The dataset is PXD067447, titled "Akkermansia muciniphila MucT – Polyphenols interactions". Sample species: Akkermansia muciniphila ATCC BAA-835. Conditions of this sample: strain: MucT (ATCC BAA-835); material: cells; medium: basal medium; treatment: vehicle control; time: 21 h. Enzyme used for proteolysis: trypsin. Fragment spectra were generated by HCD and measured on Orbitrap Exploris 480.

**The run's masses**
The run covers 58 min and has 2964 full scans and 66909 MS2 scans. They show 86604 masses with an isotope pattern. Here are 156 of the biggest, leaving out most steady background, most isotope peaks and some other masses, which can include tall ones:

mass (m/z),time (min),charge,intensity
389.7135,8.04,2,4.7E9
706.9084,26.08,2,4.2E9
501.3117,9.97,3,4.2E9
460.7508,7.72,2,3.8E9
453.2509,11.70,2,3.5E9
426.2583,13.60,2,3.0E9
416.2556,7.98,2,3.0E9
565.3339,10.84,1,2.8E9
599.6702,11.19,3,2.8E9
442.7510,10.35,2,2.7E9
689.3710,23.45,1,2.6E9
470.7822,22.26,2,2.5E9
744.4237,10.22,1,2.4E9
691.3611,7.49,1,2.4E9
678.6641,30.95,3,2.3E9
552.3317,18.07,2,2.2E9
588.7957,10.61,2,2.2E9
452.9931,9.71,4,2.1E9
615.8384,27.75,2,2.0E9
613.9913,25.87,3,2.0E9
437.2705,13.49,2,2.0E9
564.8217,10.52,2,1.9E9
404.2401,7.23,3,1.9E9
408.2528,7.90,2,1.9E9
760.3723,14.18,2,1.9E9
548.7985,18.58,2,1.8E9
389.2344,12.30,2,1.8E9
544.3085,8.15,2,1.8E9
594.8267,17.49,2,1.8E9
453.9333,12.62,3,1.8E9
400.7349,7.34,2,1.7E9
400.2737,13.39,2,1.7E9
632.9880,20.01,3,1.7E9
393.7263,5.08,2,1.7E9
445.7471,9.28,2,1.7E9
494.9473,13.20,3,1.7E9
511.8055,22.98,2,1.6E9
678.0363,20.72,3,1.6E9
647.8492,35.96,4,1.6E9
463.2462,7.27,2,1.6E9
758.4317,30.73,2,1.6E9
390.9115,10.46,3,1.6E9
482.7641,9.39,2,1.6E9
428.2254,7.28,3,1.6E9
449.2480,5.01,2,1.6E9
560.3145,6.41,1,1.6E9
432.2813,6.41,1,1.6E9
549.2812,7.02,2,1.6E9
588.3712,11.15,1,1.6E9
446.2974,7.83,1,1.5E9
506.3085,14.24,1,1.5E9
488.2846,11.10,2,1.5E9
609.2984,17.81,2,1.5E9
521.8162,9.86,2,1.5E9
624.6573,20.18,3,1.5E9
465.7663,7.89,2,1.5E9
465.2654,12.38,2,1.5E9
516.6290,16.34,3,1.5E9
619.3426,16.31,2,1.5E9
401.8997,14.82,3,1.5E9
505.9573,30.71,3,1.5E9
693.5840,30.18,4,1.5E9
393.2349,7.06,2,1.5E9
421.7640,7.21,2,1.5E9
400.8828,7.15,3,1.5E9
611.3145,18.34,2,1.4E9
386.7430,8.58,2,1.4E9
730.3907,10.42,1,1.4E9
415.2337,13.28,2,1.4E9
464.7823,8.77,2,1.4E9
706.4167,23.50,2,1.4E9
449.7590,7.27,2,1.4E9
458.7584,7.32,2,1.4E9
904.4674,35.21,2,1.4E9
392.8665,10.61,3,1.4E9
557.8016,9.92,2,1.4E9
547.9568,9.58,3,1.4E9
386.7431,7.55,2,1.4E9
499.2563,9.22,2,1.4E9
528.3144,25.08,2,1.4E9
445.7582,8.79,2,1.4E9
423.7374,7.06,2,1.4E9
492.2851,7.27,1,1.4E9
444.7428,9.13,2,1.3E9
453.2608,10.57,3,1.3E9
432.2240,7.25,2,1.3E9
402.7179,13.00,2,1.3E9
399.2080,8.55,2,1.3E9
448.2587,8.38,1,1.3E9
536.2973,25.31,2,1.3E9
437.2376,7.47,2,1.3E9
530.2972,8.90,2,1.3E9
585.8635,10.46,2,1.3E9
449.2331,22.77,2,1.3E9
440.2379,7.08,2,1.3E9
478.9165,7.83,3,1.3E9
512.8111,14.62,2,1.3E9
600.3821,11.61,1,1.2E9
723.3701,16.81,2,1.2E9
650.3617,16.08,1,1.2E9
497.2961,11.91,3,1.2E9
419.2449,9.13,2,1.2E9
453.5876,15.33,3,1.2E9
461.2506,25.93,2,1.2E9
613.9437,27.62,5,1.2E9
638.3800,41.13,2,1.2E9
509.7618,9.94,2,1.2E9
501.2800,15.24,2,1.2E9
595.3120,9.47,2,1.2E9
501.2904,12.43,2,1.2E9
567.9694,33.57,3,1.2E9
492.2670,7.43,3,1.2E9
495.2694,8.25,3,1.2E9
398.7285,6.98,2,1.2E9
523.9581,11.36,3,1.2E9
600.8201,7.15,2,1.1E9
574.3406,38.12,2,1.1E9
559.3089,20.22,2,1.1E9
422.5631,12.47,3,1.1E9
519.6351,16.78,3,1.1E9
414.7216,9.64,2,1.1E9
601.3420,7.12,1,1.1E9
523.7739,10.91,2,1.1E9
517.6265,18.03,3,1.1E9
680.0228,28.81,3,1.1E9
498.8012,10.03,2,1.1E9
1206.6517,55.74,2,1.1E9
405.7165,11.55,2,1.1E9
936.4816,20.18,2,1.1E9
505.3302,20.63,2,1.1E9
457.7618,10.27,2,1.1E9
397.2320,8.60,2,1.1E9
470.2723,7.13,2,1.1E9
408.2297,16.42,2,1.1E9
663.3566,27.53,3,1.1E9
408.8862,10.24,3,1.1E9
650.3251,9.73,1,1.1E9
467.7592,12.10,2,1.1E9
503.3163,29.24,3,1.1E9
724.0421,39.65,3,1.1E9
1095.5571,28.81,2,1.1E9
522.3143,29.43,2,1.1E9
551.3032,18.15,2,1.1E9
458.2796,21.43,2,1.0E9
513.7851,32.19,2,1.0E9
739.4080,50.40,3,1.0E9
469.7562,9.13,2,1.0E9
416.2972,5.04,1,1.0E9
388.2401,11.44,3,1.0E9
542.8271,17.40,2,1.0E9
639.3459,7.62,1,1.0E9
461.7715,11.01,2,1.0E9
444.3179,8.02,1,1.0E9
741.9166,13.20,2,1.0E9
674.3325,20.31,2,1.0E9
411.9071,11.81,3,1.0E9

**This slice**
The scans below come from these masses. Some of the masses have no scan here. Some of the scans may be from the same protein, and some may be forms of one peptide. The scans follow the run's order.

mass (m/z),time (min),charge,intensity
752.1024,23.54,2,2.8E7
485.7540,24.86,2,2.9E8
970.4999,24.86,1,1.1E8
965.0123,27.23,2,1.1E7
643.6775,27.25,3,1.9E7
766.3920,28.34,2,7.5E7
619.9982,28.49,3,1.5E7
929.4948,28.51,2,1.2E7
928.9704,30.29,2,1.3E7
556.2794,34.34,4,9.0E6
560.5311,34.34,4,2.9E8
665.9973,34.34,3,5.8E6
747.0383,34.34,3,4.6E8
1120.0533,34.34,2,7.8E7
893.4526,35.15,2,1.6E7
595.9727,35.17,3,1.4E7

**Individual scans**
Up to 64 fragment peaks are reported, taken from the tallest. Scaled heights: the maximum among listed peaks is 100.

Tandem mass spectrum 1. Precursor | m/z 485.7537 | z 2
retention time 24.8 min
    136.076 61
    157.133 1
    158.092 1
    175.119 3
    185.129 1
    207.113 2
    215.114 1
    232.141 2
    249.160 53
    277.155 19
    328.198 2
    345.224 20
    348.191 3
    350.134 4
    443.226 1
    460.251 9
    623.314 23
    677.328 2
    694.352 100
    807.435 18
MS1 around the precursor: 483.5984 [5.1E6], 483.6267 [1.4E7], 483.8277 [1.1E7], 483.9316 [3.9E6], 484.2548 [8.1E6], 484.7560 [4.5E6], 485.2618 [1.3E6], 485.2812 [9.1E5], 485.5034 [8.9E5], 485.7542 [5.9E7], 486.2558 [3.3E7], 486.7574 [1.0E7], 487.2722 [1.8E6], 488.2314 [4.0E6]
Interpretation: YLAYDLGR (99%)
From: Enoyl-[acyl-carrier-protein] reductase [NADH] (Amuc_1642, B2UM18)
Fragment annotation:
mz,ion
175.119,y1
232.141,y2
345.224,y3
460.251,y4
623.314,y5
694.352,y6
807.435,y7
277.155,b2
348.191,b3
158.092,y1-NH3
215.114,y2-NH3
328.198,y3-NH3
443.226,y4-NH3
677.328,y6-NH3
249.160,a2
157.133,internal-LA-CO
185.129,internal-LA
350.134,internal-AYD
136.076,imm(Y)

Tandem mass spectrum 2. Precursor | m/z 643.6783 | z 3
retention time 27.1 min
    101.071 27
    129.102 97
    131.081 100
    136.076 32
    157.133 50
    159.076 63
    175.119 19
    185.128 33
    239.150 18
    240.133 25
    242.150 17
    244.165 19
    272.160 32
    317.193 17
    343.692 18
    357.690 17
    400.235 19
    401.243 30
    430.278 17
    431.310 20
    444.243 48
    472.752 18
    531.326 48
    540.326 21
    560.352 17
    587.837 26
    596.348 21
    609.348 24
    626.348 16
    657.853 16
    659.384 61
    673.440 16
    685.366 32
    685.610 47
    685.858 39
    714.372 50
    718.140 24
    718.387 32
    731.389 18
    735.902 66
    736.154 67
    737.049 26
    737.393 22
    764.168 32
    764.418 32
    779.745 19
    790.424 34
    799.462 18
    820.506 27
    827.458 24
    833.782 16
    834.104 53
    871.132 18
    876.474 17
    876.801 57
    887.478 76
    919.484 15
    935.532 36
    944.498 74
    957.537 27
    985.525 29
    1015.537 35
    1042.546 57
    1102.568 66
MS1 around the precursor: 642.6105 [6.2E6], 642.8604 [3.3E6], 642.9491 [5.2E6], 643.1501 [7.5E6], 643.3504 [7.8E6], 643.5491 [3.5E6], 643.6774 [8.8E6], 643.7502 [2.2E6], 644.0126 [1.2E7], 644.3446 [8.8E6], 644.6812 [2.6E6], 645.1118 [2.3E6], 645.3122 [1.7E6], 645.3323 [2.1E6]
Interpretation: GIRVNC(pam)ISAGPMQTLAAR (75%)
From: Enoyl-[acyl-carrier-protein] reductase [NADH] (Amuc_1642, B2UM18), if the peptide is right
Fragment annotation:
mz,ion
175.119,y1
317.193,y3
430.278,y4
531.326,y5
659.384,y6
790.424,y7
887.478,y8
444.243,y8++
944.498,y9
472.752,y9++
1015.537,y10
1102.568,y11
540.326,b5
714.372,b6
357.690,b6++
827.458,b7
985.525,b9
1042.546,b10
799.462,a7
957.537,a9
272.160,internal-ISA
101.071,imm(Q)

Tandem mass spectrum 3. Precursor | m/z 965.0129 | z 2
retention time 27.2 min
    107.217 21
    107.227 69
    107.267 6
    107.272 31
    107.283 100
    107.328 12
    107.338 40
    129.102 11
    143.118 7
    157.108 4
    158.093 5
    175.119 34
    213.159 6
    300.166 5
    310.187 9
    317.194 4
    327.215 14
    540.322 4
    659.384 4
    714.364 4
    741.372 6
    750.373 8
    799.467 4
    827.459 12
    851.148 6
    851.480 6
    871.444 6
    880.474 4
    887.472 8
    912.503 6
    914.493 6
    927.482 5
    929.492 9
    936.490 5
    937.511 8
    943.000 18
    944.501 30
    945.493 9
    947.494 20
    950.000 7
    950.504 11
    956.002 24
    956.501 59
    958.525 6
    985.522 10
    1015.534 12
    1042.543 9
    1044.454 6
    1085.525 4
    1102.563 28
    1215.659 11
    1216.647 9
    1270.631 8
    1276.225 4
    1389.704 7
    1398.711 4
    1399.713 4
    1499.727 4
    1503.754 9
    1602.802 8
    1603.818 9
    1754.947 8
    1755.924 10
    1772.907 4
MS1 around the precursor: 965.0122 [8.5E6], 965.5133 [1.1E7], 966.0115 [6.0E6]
Interpretation: GIRVNC(pam)ISAGPMQTLAAR (90%)
From: Enoyl-[acyl-carrier-protein] reductase [NADH] (Amuc_1642, B2UM18)
Fragment annotation:
mz,ion
175.119,y1
317.194,y3
659.384,y6
887.472,y8
944.501,y9
1015.534,y10
1102.563,y11
1215.659,y12
1389.704,y13
1503.754,y14
1602.802,y15
936.490,y17++
327.215,b3
540.322,b5
714.364,b6
827.459,b7
914.493,b8
985.522,b9
1042.543,b10
1270.631,b12
1398.711,b13
1499.727,b14
750.373,b14++
157.108,y1-H2O
158.093,y1-NH3
300.166,y3-NH3
927.482,y9-NH3
1085.525,y11-NH3
871.444,y16-NH3++
310.187,b3-NH3
741.372,b14-H2O++
143.118,a2
956.002,parent-H2O++
956.501,parent-NH3++
1399.713,b13 iso1
1603.818,y15 iso1

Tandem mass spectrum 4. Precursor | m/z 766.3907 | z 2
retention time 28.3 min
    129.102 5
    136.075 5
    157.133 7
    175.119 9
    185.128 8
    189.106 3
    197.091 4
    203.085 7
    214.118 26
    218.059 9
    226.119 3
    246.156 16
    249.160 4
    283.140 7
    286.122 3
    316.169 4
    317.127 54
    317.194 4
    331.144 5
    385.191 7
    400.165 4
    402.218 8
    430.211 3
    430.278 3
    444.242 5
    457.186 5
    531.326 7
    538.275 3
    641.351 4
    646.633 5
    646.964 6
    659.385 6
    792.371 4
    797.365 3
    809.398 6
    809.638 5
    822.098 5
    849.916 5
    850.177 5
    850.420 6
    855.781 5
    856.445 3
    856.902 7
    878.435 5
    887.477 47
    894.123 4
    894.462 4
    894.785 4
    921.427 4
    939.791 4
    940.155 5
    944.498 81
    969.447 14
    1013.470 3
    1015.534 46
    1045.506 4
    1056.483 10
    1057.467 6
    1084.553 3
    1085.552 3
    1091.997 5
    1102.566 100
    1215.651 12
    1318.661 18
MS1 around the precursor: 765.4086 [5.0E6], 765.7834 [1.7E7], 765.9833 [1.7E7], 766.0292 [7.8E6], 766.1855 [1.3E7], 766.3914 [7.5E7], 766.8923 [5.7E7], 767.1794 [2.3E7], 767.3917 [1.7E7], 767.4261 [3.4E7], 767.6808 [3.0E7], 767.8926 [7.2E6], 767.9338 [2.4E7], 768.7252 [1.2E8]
Relative to scan 3, this peptide measures about 397.24 Da lighter. Shared peaks include scan 3's y1, y3, y6, y8, y9, y10, y11 and y12. Shifted by that mass: that scan's b6 to 317.127 (b3 here), b7 to 430.211 (b4 here).
Interpretation: VNCISAGPMQTLAAR (99%)
From: Enoyl-[acyl-carrier-protein] reductase [NADH] (Amuc_1642, B2UM18)
Fragment annotation:
mz,ion
175.119,y1
246.156,y2
317.194,y3
430.278,y4
531.326,y5
659.385,y6
887.477,y8
444.242,y8++
944.498,y9
1015.534,y10
1102.566,y11
1215.651,y12
1318.661,y13
214.118,b2
317.127,b3
430.211,b4
1084.553,y11-H2O
197.091,b2-NH3
402.218,a4
157.133,internal-LA-CO
185.128,internal-LA
218.059,internal-NC
226.119,internal-AGP
286.122,internal-GPM
331.144,internal-NCI
1085.552,y11-H2O iso1

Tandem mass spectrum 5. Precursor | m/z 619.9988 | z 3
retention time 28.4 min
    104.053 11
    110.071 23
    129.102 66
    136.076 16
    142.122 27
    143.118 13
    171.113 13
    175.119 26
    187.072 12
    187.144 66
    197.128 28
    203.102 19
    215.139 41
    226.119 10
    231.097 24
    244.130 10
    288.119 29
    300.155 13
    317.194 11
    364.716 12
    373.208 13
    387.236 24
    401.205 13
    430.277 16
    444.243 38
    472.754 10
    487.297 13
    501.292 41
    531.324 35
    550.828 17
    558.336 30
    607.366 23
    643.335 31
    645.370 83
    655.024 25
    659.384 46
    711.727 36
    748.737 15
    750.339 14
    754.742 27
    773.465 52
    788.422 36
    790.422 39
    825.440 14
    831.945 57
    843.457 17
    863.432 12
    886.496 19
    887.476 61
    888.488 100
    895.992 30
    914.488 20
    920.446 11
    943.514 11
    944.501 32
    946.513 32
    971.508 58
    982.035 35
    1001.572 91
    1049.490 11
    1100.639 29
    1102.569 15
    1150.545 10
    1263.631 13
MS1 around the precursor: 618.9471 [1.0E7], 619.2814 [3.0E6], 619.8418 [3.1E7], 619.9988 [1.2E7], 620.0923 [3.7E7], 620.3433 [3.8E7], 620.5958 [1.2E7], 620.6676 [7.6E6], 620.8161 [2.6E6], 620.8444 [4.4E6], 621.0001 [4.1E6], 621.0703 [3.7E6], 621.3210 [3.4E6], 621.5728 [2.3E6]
Compared with scan 3, this peptide measures about 71.04 Da lighter. Shared peaks include that scan's y1, y3, y6, y8, y9 and y11. Shifted by that mass: scan 3's b6 to 643.335, b8 to 843.457, b9 to 914.488, b10 to 971.508.
Interpretation: GIRVNCISAGPMQTLAAR (99%)
From: Enoyl-[acyl-carrier-protein] reductase [NADH] (Amuc_1642, B2UM18)
Fragment annotation:
mz,ion
175.119,y1
317.194,y3
430.277,y4
531.324,y5
659.384,y6
790.422,y7
887.476,y8
444.243,y8++
944.501,y9
472.754,y9++
1102.569,y11
171.113,b2
643.335,b6
843.457,b8
914.488,b9
971.508,b10
825.440,b8-H2O
143.118,a2
886.496,a9
943.514,a10
226.119,internal-AGP
104.053,imm(M)
Probable co-eluting peptide: ITEGIATKGNYDLVLDKSAQALR [z=4] - b2 215.139, b4 401.205, y4 487.297, y5 558.336, y6 645.370, y7 773.465, y8 888.488, y9 1001.572, y10 1100.639, b12 1263.631

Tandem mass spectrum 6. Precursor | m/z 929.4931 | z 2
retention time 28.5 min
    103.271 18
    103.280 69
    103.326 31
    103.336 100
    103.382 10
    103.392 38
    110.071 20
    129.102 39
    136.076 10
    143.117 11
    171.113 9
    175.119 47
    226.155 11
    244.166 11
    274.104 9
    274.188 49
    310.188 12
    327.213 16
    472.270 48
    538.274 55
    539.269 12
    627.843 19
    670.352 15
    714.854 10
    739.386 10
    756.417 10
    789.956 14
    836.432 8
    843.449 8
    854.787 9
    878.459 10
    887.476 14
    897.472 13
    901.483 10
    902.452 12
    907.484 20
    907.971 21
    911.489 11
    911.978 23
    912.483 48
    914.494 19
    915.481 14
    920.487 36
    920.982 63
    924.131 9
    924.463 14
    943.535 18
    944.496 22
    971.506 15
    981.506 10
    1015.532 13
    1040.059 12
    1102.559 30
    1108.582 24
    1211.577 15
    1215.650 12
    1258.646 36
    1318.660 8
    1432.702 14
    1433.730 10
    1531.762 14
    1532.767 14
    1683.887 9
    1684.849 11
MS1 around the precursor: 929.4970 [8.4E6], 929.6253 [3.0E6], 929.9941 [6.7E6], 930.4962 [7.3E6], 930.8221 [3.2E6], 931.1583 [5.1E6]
The same neutral mass as scan 5, in a different charge state and at about the same time. The peaks in common include that scan's b2, b8, b9, b10, y1, y8, y9 and y11.
Interpretation: GIRVNCISAGPMQTLAAR (99%)
From: Enoyl-[acyl-carrier-protein] reductase [NADH] (Amuc_1642, B2UM18)
Fragment annotation:
mz,ion
175.119,y1
887.476,y8
944.496,y9
1015.532,y10
1102.559,y11
1215.650,y12
1318.660,y13
1432.702,y14
1531.762,y15
171.113,b2
327.213,b3
756.417,b7
843.449,b8
914.494,b9
971.506,b10
714.854,b14++
310.188,b3-NH3
739.386,b7-NH3
143.117,a2
920.487,parent-H2O++
920.982,parent-NH3++
1532.767,y15 iso1

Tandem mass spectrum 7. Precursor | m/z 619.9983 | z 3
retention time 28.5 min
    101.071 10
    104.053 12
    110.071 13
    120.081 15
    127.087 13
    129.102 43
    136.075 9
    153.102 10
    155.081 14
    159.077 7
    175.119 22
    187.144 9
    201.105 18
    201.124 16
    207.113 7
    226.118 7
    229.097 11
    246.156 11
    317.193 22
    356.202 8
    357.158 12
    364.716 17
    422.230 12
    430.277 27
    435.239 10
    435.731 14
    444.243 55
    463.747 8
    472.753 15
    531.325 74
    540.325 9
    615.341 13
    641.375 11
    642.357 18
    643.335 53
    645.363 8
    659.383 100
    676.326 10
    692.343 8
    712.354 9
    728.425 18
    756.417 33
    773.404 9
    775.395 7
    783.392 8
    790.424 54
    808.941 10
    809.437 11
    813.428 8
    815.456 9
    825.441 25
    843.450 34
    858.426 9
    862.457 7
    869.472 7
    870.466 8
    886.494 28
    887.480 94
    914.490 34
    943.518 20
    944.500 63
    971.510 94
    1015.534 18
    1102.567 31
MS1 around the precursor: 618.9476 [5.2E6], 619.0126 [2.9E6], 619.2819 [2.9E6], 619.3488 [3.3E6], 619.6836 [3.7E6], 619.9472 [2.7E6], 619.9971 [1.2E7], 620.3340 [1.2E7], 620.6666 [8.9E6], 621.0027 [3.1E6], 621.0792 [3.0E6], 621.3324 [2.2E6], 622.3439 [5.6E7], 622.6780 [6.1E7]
The same neutral mass as scan 6, in a different charge state and at about the same time. Shared peaks include scan 6's b8, b9, b10, y1, y8, y9, y10 and y11.
Interpretation: GIRVNCISAGPMQTLAAR (99%)
From: Enoyl-[acyl-carrier-protein] reductase [NADH] (Amuc_1642, B2UM18)
Fragment annotation:
mz,ion
175.119,y1
246.156,y2
317.193,y3
430.277,y4
531.325,y5
659.383,y6
790.424,y7
887.480,y8
444.243,y8++
944.500,y9
472.753,y9++
1015.534,y10
1102.567,y11
540.325,b5
643.335,b6
756.417,b7
843.450,b8
422.230,b8++
914.490,b9
971.510,b10
641.375,y6-H2O
642.357,y6-NH3
773.404,y7-NH3
869.472,y8-H2O
435.239,y8-H2O++
435.731,y8-NH3++
463.747,y9-H2O++
153.102,b2-H2O
825.441,b8-H2O
615.341,a6
728.425,a7
815.456,a8
886.494,a9
943.518,a10
127.087,internal-GP-CO
155.081,internal-GP
159.077,internal-SA
201.124,internal-IS
226.118,internal-AGP
357.158,internal-PMQ
101.071,imm(Q)
104.053,imm(M)

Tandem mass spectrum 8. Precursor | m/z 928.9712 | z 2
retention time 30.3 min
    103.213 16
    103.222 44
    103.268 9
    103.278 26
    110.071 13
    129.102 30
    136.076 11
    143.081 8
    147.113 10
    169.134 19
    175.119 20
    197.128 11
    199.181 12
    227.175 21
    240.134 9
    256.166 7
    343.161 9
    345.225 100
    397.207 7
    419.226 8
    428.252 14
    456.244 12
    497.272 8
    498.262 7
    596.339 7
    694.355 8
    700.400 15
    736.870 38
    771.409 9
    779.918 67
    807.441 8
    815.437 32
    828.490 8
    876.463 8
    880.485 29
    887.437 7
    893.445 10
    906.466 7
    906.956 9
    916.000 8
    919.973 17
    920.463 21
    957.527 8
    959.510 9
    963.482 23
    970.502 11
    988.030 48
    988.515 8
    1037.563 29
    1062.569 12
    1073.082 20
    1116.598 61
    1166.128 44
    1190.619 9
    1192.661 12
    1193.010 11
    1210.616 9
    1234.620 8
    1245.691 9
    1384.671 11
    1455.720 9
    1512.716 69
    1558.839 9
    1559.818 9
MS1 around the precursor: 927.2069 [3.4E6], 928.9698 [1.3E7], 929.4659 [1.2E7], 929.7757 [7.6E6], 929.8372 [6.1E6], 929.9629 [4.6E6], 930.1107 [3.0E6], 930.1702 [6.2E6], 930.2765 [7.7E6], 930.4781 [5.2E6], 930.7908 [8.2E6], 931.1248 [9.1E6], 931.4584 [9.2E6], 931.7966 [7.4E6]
Relative to scan 1, this peptide measures about 886.43 Da heavier. Shared peaks include scan 1's y1, y3, y6 and y7. Shifted by that mass: that scan's b3 to 1234.620 (b11 here).
Interpretation: AALEAC(pam)TRYLAYDLGR (75%)
From: Enoyl-[acyl-carrier-protein] reductase [NADH] (Amuc_1642, B2UM18), if the peptide is right
Fragment annotation:
mz,ion
175.119,y1
345.225,y3
694.355,y6
807.441,y7
970.502,y8
736.870,y12++
893.445,y15++
143.081,b2
256.166,b3
456.244,b5
887.437,b8
1234.620,b11
1512.716,b13
1210.616,y10-NH3
1384.671,y11-NH3
1455.720,y12-NH3
428.252,a5
919.973,parent-H2O++
920.463,parent-NH3++
136.076,imm(Y)

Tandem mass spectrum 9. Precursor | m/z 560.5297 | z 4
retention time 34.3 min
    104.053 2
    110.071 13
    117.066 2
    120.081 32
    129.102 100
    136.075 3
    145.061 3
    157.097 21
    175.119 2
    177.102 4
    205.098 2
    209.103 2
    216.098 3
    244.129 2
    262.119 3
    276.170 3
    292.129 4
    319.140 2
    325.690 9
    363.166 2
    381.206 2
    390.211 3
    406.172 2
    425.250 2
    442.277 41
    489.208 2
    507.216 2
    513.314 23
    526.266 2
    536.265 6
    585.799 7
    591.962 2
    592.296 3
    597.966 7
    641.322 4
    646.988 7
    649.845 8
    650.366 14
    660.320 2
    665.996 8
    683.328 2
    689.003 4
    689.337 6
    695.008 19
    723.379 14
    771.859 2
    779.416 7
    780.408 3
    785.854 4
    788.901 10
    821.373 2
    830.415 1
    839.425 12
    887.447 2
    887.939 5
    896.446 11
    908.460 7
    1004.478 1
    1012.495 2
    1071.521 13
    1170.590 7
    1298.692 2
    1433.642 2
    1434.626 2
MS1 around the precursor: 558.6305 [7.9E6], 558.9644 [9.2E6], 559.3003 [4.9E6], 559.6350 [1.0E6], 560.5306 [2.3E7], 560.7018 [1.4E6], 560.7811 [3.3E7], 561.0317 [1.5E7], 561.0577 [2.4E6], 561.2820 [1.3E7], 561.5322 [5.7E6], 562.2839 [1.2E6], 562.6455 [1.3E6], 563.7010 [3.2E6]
Interpretation: GVSGFNTMFKVYEEHAPLGR (99%)
From: Enoyl-[acyl-carrier-protein] reductase [NADH] (Amuc_1642, B2UM18)
Fragment annotation:
mz,ion
175.119,y1
442.277,y4
513.314,y5
325.690,y6++
779.416,y7
390.211,y7++
908.460,y8
1071.521,y9
536.265,y9++
1170.590,y10
585.799,y10++
1298.692,y11
649.845,y11++
723.379,y12++
788.901,y13++
526.266,y13+++
839.425,y14++
896.446,y15++
597.966,y15+++
646.988,y16+++
665.996,y17+++
695.008,y18+++
157.097,b2
244.129,b3
1004.478,b18++
689.003,b19+++
425.250,y4-NH3
381.206,y7-H2O++
830.415,y14-H2O++
887.447,y15-H2O++
887.939,y15-NH3++
129.102,a2
117.066,internal-SG-CO
145.061,internal-SG
177.102,internal-GF-CO
205.098,internal-GF
209.103,internal-HA
216.098,internal-NT
262.119,internal-FN
276.170,internal-FK
292.129,internal-SGF
319.140,internal-GFN
363.166,internal-FNT
406.172,internal-SGFN
104.053,imm(M)
110.071,imm(H)
120.081,imm(F)
136.075,imm(Y)
689.337,b19+++ iso1

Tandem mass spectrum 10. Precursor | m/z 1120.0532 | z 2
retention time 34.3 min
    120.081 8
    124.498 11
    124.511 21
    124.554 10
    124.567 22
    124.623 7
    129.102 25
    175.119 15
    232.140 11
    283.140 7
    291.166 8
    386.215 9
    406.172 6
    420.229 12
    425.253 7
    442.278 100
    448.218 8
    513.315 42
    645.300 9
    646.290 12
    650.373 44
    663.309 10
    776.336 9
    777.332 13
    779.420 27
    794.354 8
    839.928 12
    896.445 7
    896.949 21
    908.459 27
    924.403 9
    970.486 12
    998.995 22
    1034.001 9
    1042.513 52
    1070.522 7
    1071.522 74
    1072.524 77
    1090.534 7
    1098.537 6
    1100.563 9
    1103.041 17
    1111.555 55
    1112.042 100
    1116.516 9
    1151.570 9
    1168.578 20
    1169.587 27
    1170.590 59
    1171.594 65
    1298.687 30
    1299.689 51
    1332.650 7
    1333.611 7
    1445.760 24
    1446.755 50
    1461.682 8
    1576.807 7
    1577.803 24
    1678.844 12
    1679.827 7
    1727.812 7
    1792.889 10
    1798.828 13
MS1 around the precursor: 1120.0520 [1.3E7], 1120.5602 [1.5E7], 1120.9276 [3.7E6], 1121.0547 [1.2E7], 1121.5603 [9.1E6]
The same neutral mass as scan 9, at another charge and at about the same time. Shared peaks include scan 9's y4, y5, y7, y8, y9, y10, y11 and y15++.
Interpretation: GVSGFNTMFKVYEEHAPLGR (99%)
From: Enoyl-[acyl-carrier-protein] reductase [NADH] (Amuc_1642, B2UM18)
Fragment annotation:
mz,ion
175.119,y1
232.140,y2
442.278,y4
513.315,y5
650.373,y6
779.420,y7
908.459,y8
1071.522,y9
1170.590,y10
1298.687,y11
1445.760,y12
1576.807,y13
896.445,y15++
448.218,b5
663.309,b7
794.354,b8
1168.578,b11
425.253,y4-NH3
283.140,b4-H2O
645.300,b7-H2O
646.290,b7-NH3
776.336,b8-H2O
129.102,a2
406.172,internal-SGFN
120.081,imm(F)
1072.524,y9 iso1
1169.587,b11 iso1
1171.594,y10 iso1

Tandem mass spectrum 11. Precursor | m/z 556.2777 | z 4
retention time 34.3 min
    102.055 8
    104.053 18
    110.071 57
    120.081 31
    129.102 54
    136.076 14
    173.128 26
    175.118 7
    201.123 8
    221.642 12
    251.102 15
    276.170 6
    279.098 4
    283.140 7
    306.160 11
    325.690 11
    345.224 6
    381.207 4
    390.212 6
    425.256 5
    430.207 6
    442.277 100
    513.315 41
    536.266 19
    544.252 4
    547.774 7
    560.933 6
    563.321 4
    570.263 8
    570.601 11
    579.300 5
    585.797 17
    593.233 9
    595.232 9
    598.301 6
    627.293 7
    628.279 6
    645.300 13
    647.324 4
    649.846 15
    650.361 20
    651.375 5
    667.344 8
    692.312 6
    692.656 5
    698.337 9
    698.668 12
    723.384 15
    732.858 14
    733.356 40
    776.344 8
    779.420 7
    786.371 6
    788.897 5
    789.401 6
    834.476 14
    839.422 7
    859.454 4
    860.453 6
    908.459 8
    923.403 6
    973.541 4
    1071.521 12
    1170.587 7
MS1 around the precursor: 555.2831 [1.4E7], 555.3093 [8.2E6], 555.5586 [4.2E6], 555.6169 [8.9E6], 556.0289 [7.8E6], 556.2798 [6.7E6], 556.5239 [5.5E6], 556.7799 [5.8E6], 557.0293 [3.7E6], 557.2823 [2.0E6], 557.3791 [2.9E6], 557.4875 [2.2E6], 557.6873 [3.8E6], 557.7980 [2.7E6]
Interpretation: GVSGFN(-nh3)TMFKVYEEHAPLGR (40%)
From: Enoyl-[acyl-carrier-protein] reductase [NADH] (Amuc_1642, B2UM18), if the peptide is right
Fragment annotation:
mz,ion
175.118,y1
345.224,y3
442.277,y4
221.642,y4++
513.315,y5
325.690,y6++
779.420,y7
390.212,y7++
908.459,y8
1071.521,y9
536.266,y9++
1170.587,y10
585.797,y10++
649.846,y11++
723.384,y12++
788.897,y13++
839.422,y14++
570.601,b15+++
425.256,y4-NH3
381.207,y7-H2O++
283.140,b4-H2O
430.207,b5-H2O
628.279,b7-H2O
129.102,a2
276.170,internal-FK
102.055,imm(E)
104.053,imm(M)
110.071,imm(H)
120.081,imm(F)
136.076,imm(Y)
789.401,y13++ iso1

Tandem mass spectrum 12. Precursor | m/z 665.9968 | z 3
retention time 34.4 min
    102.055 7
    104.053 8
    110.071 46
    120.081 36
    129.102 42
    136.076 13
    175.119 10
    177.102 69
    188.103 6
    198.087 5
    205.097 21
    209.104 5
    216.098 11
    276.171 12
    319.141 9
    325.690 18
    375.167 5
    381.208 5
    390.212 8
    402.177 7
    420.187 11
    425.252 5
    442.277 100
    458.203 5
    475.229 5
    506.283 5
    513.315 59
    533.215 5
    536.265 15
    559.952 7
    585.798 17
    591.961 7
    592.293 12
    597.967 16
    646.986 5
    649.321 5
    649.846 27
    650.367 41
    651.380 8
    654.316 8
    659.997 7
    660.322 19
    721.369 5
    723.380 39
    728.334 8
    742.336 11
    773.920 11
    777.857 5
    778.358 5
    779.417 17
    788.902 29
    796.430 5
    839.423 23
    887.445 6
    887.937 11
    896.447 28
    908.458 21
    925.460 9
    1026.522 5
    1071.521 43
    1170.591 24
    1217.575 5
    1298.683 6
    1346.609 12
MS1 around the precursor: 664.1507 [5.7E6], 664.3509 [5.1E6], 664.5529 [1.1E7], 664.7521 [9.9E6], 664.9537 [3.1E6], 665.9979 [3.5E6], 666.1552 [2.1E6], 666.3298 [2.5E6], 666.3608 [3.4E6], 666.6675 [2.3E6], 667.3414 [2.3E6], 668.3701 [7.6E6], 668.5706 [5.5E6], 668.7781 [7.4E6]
Against scan 9, this peptide measures about 243.12 Da lighter. The two peak together, so the shorter may have broken off the longer in the ion source. The peaks in common include scan 9's y11, y11++, y12++, y13++, y14++, y15++, y15+++ and y16+++.
Interpretation: GFNTMFKVYEEHAPLGR (99%)
From: Enoyl-[acyl-carrier-protein] reductase [NADH] (Amuc_1642, B2UM18)
Fragment annotation:
mz,ion
175.119,y1
442.277,y4
513.315,y5
650.367,y6
325.690,y6++
779.417,y7
390.212,y7++
908.458,y8
1071.521,y9
536.265,y9++
1170.591,y10
585.798,y10++
1298.683,y11
649.846,y11++
723.380,y12++
788.902,y13++
839.423,y14++
559.952,y14+++
896.447,y15++
597.967,y15+++
646.986,y16+++
205.097,b2
319.141,b3
420.187,b4
925.460,b8
1217.575,b10
1346.609,b11
742.336,b12++
777.857,b13++
425.252,y4-NH3
381.208,y7-H2O++
887.445,y15-H2O++
887.937,y15-NH3++
402.177,b4-H2O
533.215,b5-H2O
177.102,a2
659.997,parent-H2O+++
660.322,parent-NH3+++
188.103,internal-NT-CO
198.087,internal-NT-H2O
209.104,internal-HA
216.098,internal-NT
276.171,internal-FK
506.283,internal-MFKV
102.055,imm(E)
104.053,imm(M)
110.071,imm(H)
120.081,imm(F)
136.076,imm(Y)
778.358,b13++ iso1

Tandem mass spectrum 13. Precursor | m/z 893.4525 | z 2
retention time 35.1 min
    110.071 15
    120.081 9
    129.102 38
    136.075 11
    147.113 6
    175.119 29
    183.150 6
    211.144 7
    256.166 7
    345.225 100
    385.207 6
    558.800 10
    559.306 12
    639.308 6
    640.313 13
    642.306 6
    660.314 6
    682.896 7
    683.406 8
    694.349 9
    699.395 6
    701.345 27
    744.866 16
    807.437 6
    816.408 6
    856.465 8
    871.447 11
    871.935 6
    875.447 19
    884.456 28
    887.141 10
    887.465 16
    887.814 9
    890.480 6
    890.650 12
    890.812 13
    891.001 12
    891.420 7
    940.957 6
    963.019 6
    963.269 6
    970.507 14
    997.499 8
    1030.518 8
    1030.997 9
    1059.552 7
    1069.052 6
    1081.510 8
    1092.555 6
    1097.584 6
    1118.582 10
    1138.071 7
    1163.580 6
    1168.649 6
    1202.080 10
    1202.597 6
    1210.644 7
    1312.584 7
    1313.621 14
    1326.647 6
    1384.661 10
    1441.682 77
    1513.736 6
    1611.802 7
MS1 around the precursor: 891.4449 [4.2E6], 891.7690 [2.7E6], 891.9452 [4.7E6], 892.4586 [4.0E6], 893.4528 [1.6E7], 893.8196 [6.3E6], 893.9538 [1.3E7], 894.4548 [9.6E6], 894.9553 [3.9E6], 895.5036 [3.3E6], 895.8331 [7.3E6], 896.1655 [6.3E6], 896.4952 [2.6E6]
Against scan 1, this peptide measures about 815.40 Da heavier. Recurring here: that scan's y1, y3, y6 and y7. Moved by the same mass: that scan's b2 to 1092.555 (b10 here), b3 to 1163.580 (b11 here).
Interpretation: AALEACTRYLAYDLGR (99%)
From: Enoyl-[acyl-carrier-protein] reductase [NADH] (Amuc_1642, B2UM18)
Fragment annotation:
mz,ion
175.119,y1
345.225,y3
694.349,y6
807.437,y7
970.507,y8
701.345,y12++
256.166,b3
385.207,b4
660.314,b7
816.408,b8
1092.555,b10
1163.580,b11
1326.647,b12
1441.682,b13
1611.802,b15
1210.644,y10-NH3
1313.621,y11-NH3
1384.661,y12-NH3
1513.736,y13-NH3
884.456,parent-H2O++
136.075,imm(Y)

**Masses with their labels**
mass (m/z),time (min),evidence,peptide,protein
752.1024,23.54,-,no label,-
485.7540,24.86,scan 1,YLAYDLGR,Enoyl-[acyl-carrier-protein] reductase [NADH] (B2UM18)
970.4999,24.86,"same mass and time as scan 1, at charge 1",YLAYDLGR,Enoyl-[acyl-carrier-protein] reductase [NADH] (B2UM18)
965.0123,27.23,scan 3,GIRVNC(pam)ISAGPMQTLAAR,Enoyl-[acyl-carrier-protein] reductase [NADH] (B2UM18)
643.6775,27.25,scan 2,GIRVNC(pam)ISAGPMQTLAAR (uncertain),"Enoyl-[acyl-carrier-protein] reductase [NADH] (B2UM18), if the peptide is right"
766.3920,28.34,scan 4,VNCISAGPMQTLAAR,Enoyl-[acyl-carrier-protein] reductase [NADH] (B2UM18)
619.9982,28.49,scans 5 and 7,GIRVNCISAGPMQTLAAR,Enoyl-[acyl-carrier-protein] reductase [NADH] (B2UM18)
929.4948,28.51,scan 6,GIRVNCISAGPMQTLAAR,Enoyl-[acyl-carrier-protein] reductase [NADH] (B2UM18)
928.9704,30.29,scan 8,AALEAC(pam)TRYLAYDLGR (uncertain),"Enoyl-[acyl-carrier-protein] reductase [NADH] (B2UM18), if the peptide is right"
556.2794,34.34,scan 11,GVSGFN(-nh3)TMFKVYEEHAPLGR (only a guess),"Enoyl-[acyl-carrier-protein] reductase [NADH] (B2UM18), if the peptide is right"
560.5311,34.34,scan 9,GVSGFNTMFKVYEEHAPLGR,Enoyl-[acyl-carrier-protein] reductase [NADH] (B2UM18)
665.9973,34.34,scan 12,GFNTMFKVYEEHAPLGR,Enoyl-[acyl-carrier-protein] reductase [NADH] (B2UM18)
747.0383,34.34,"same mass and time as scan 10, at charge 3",GVSGFNTMFKVYEEHAPLGR,Enoyl-[acyl-carrier-protein] reductase [NADH] (B2UM18)
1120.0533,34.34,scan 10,GVSGFNTMFKVYEEHAPLGR,Enoyl-[acyl-carrier-protein] reductase [NADH] (B2UM18)
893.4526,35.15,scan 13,AALEACTRYLAYDLGR,Enoyl-[acyl-carrier-protein] reductase [NADH] (B2UM18)
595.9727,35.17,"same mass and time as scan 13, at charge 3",AALEACTRYLAYDLGR,Enoyl-[acyl-carrier-protein] reductase [NADH] (B2UM18)

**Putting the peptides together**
- Scans 1, 3, 4, 5, 6, 7, 9, 10, 12 and 13: 6 peptides of Enoyl-[acyl-carrier-protein] reductase [NADH] (Amuc_1642, B2UM18). These scans cover residues 167-182 and 185-222 of its 260 residues. Scans 2, 8 and 11 may belong here too.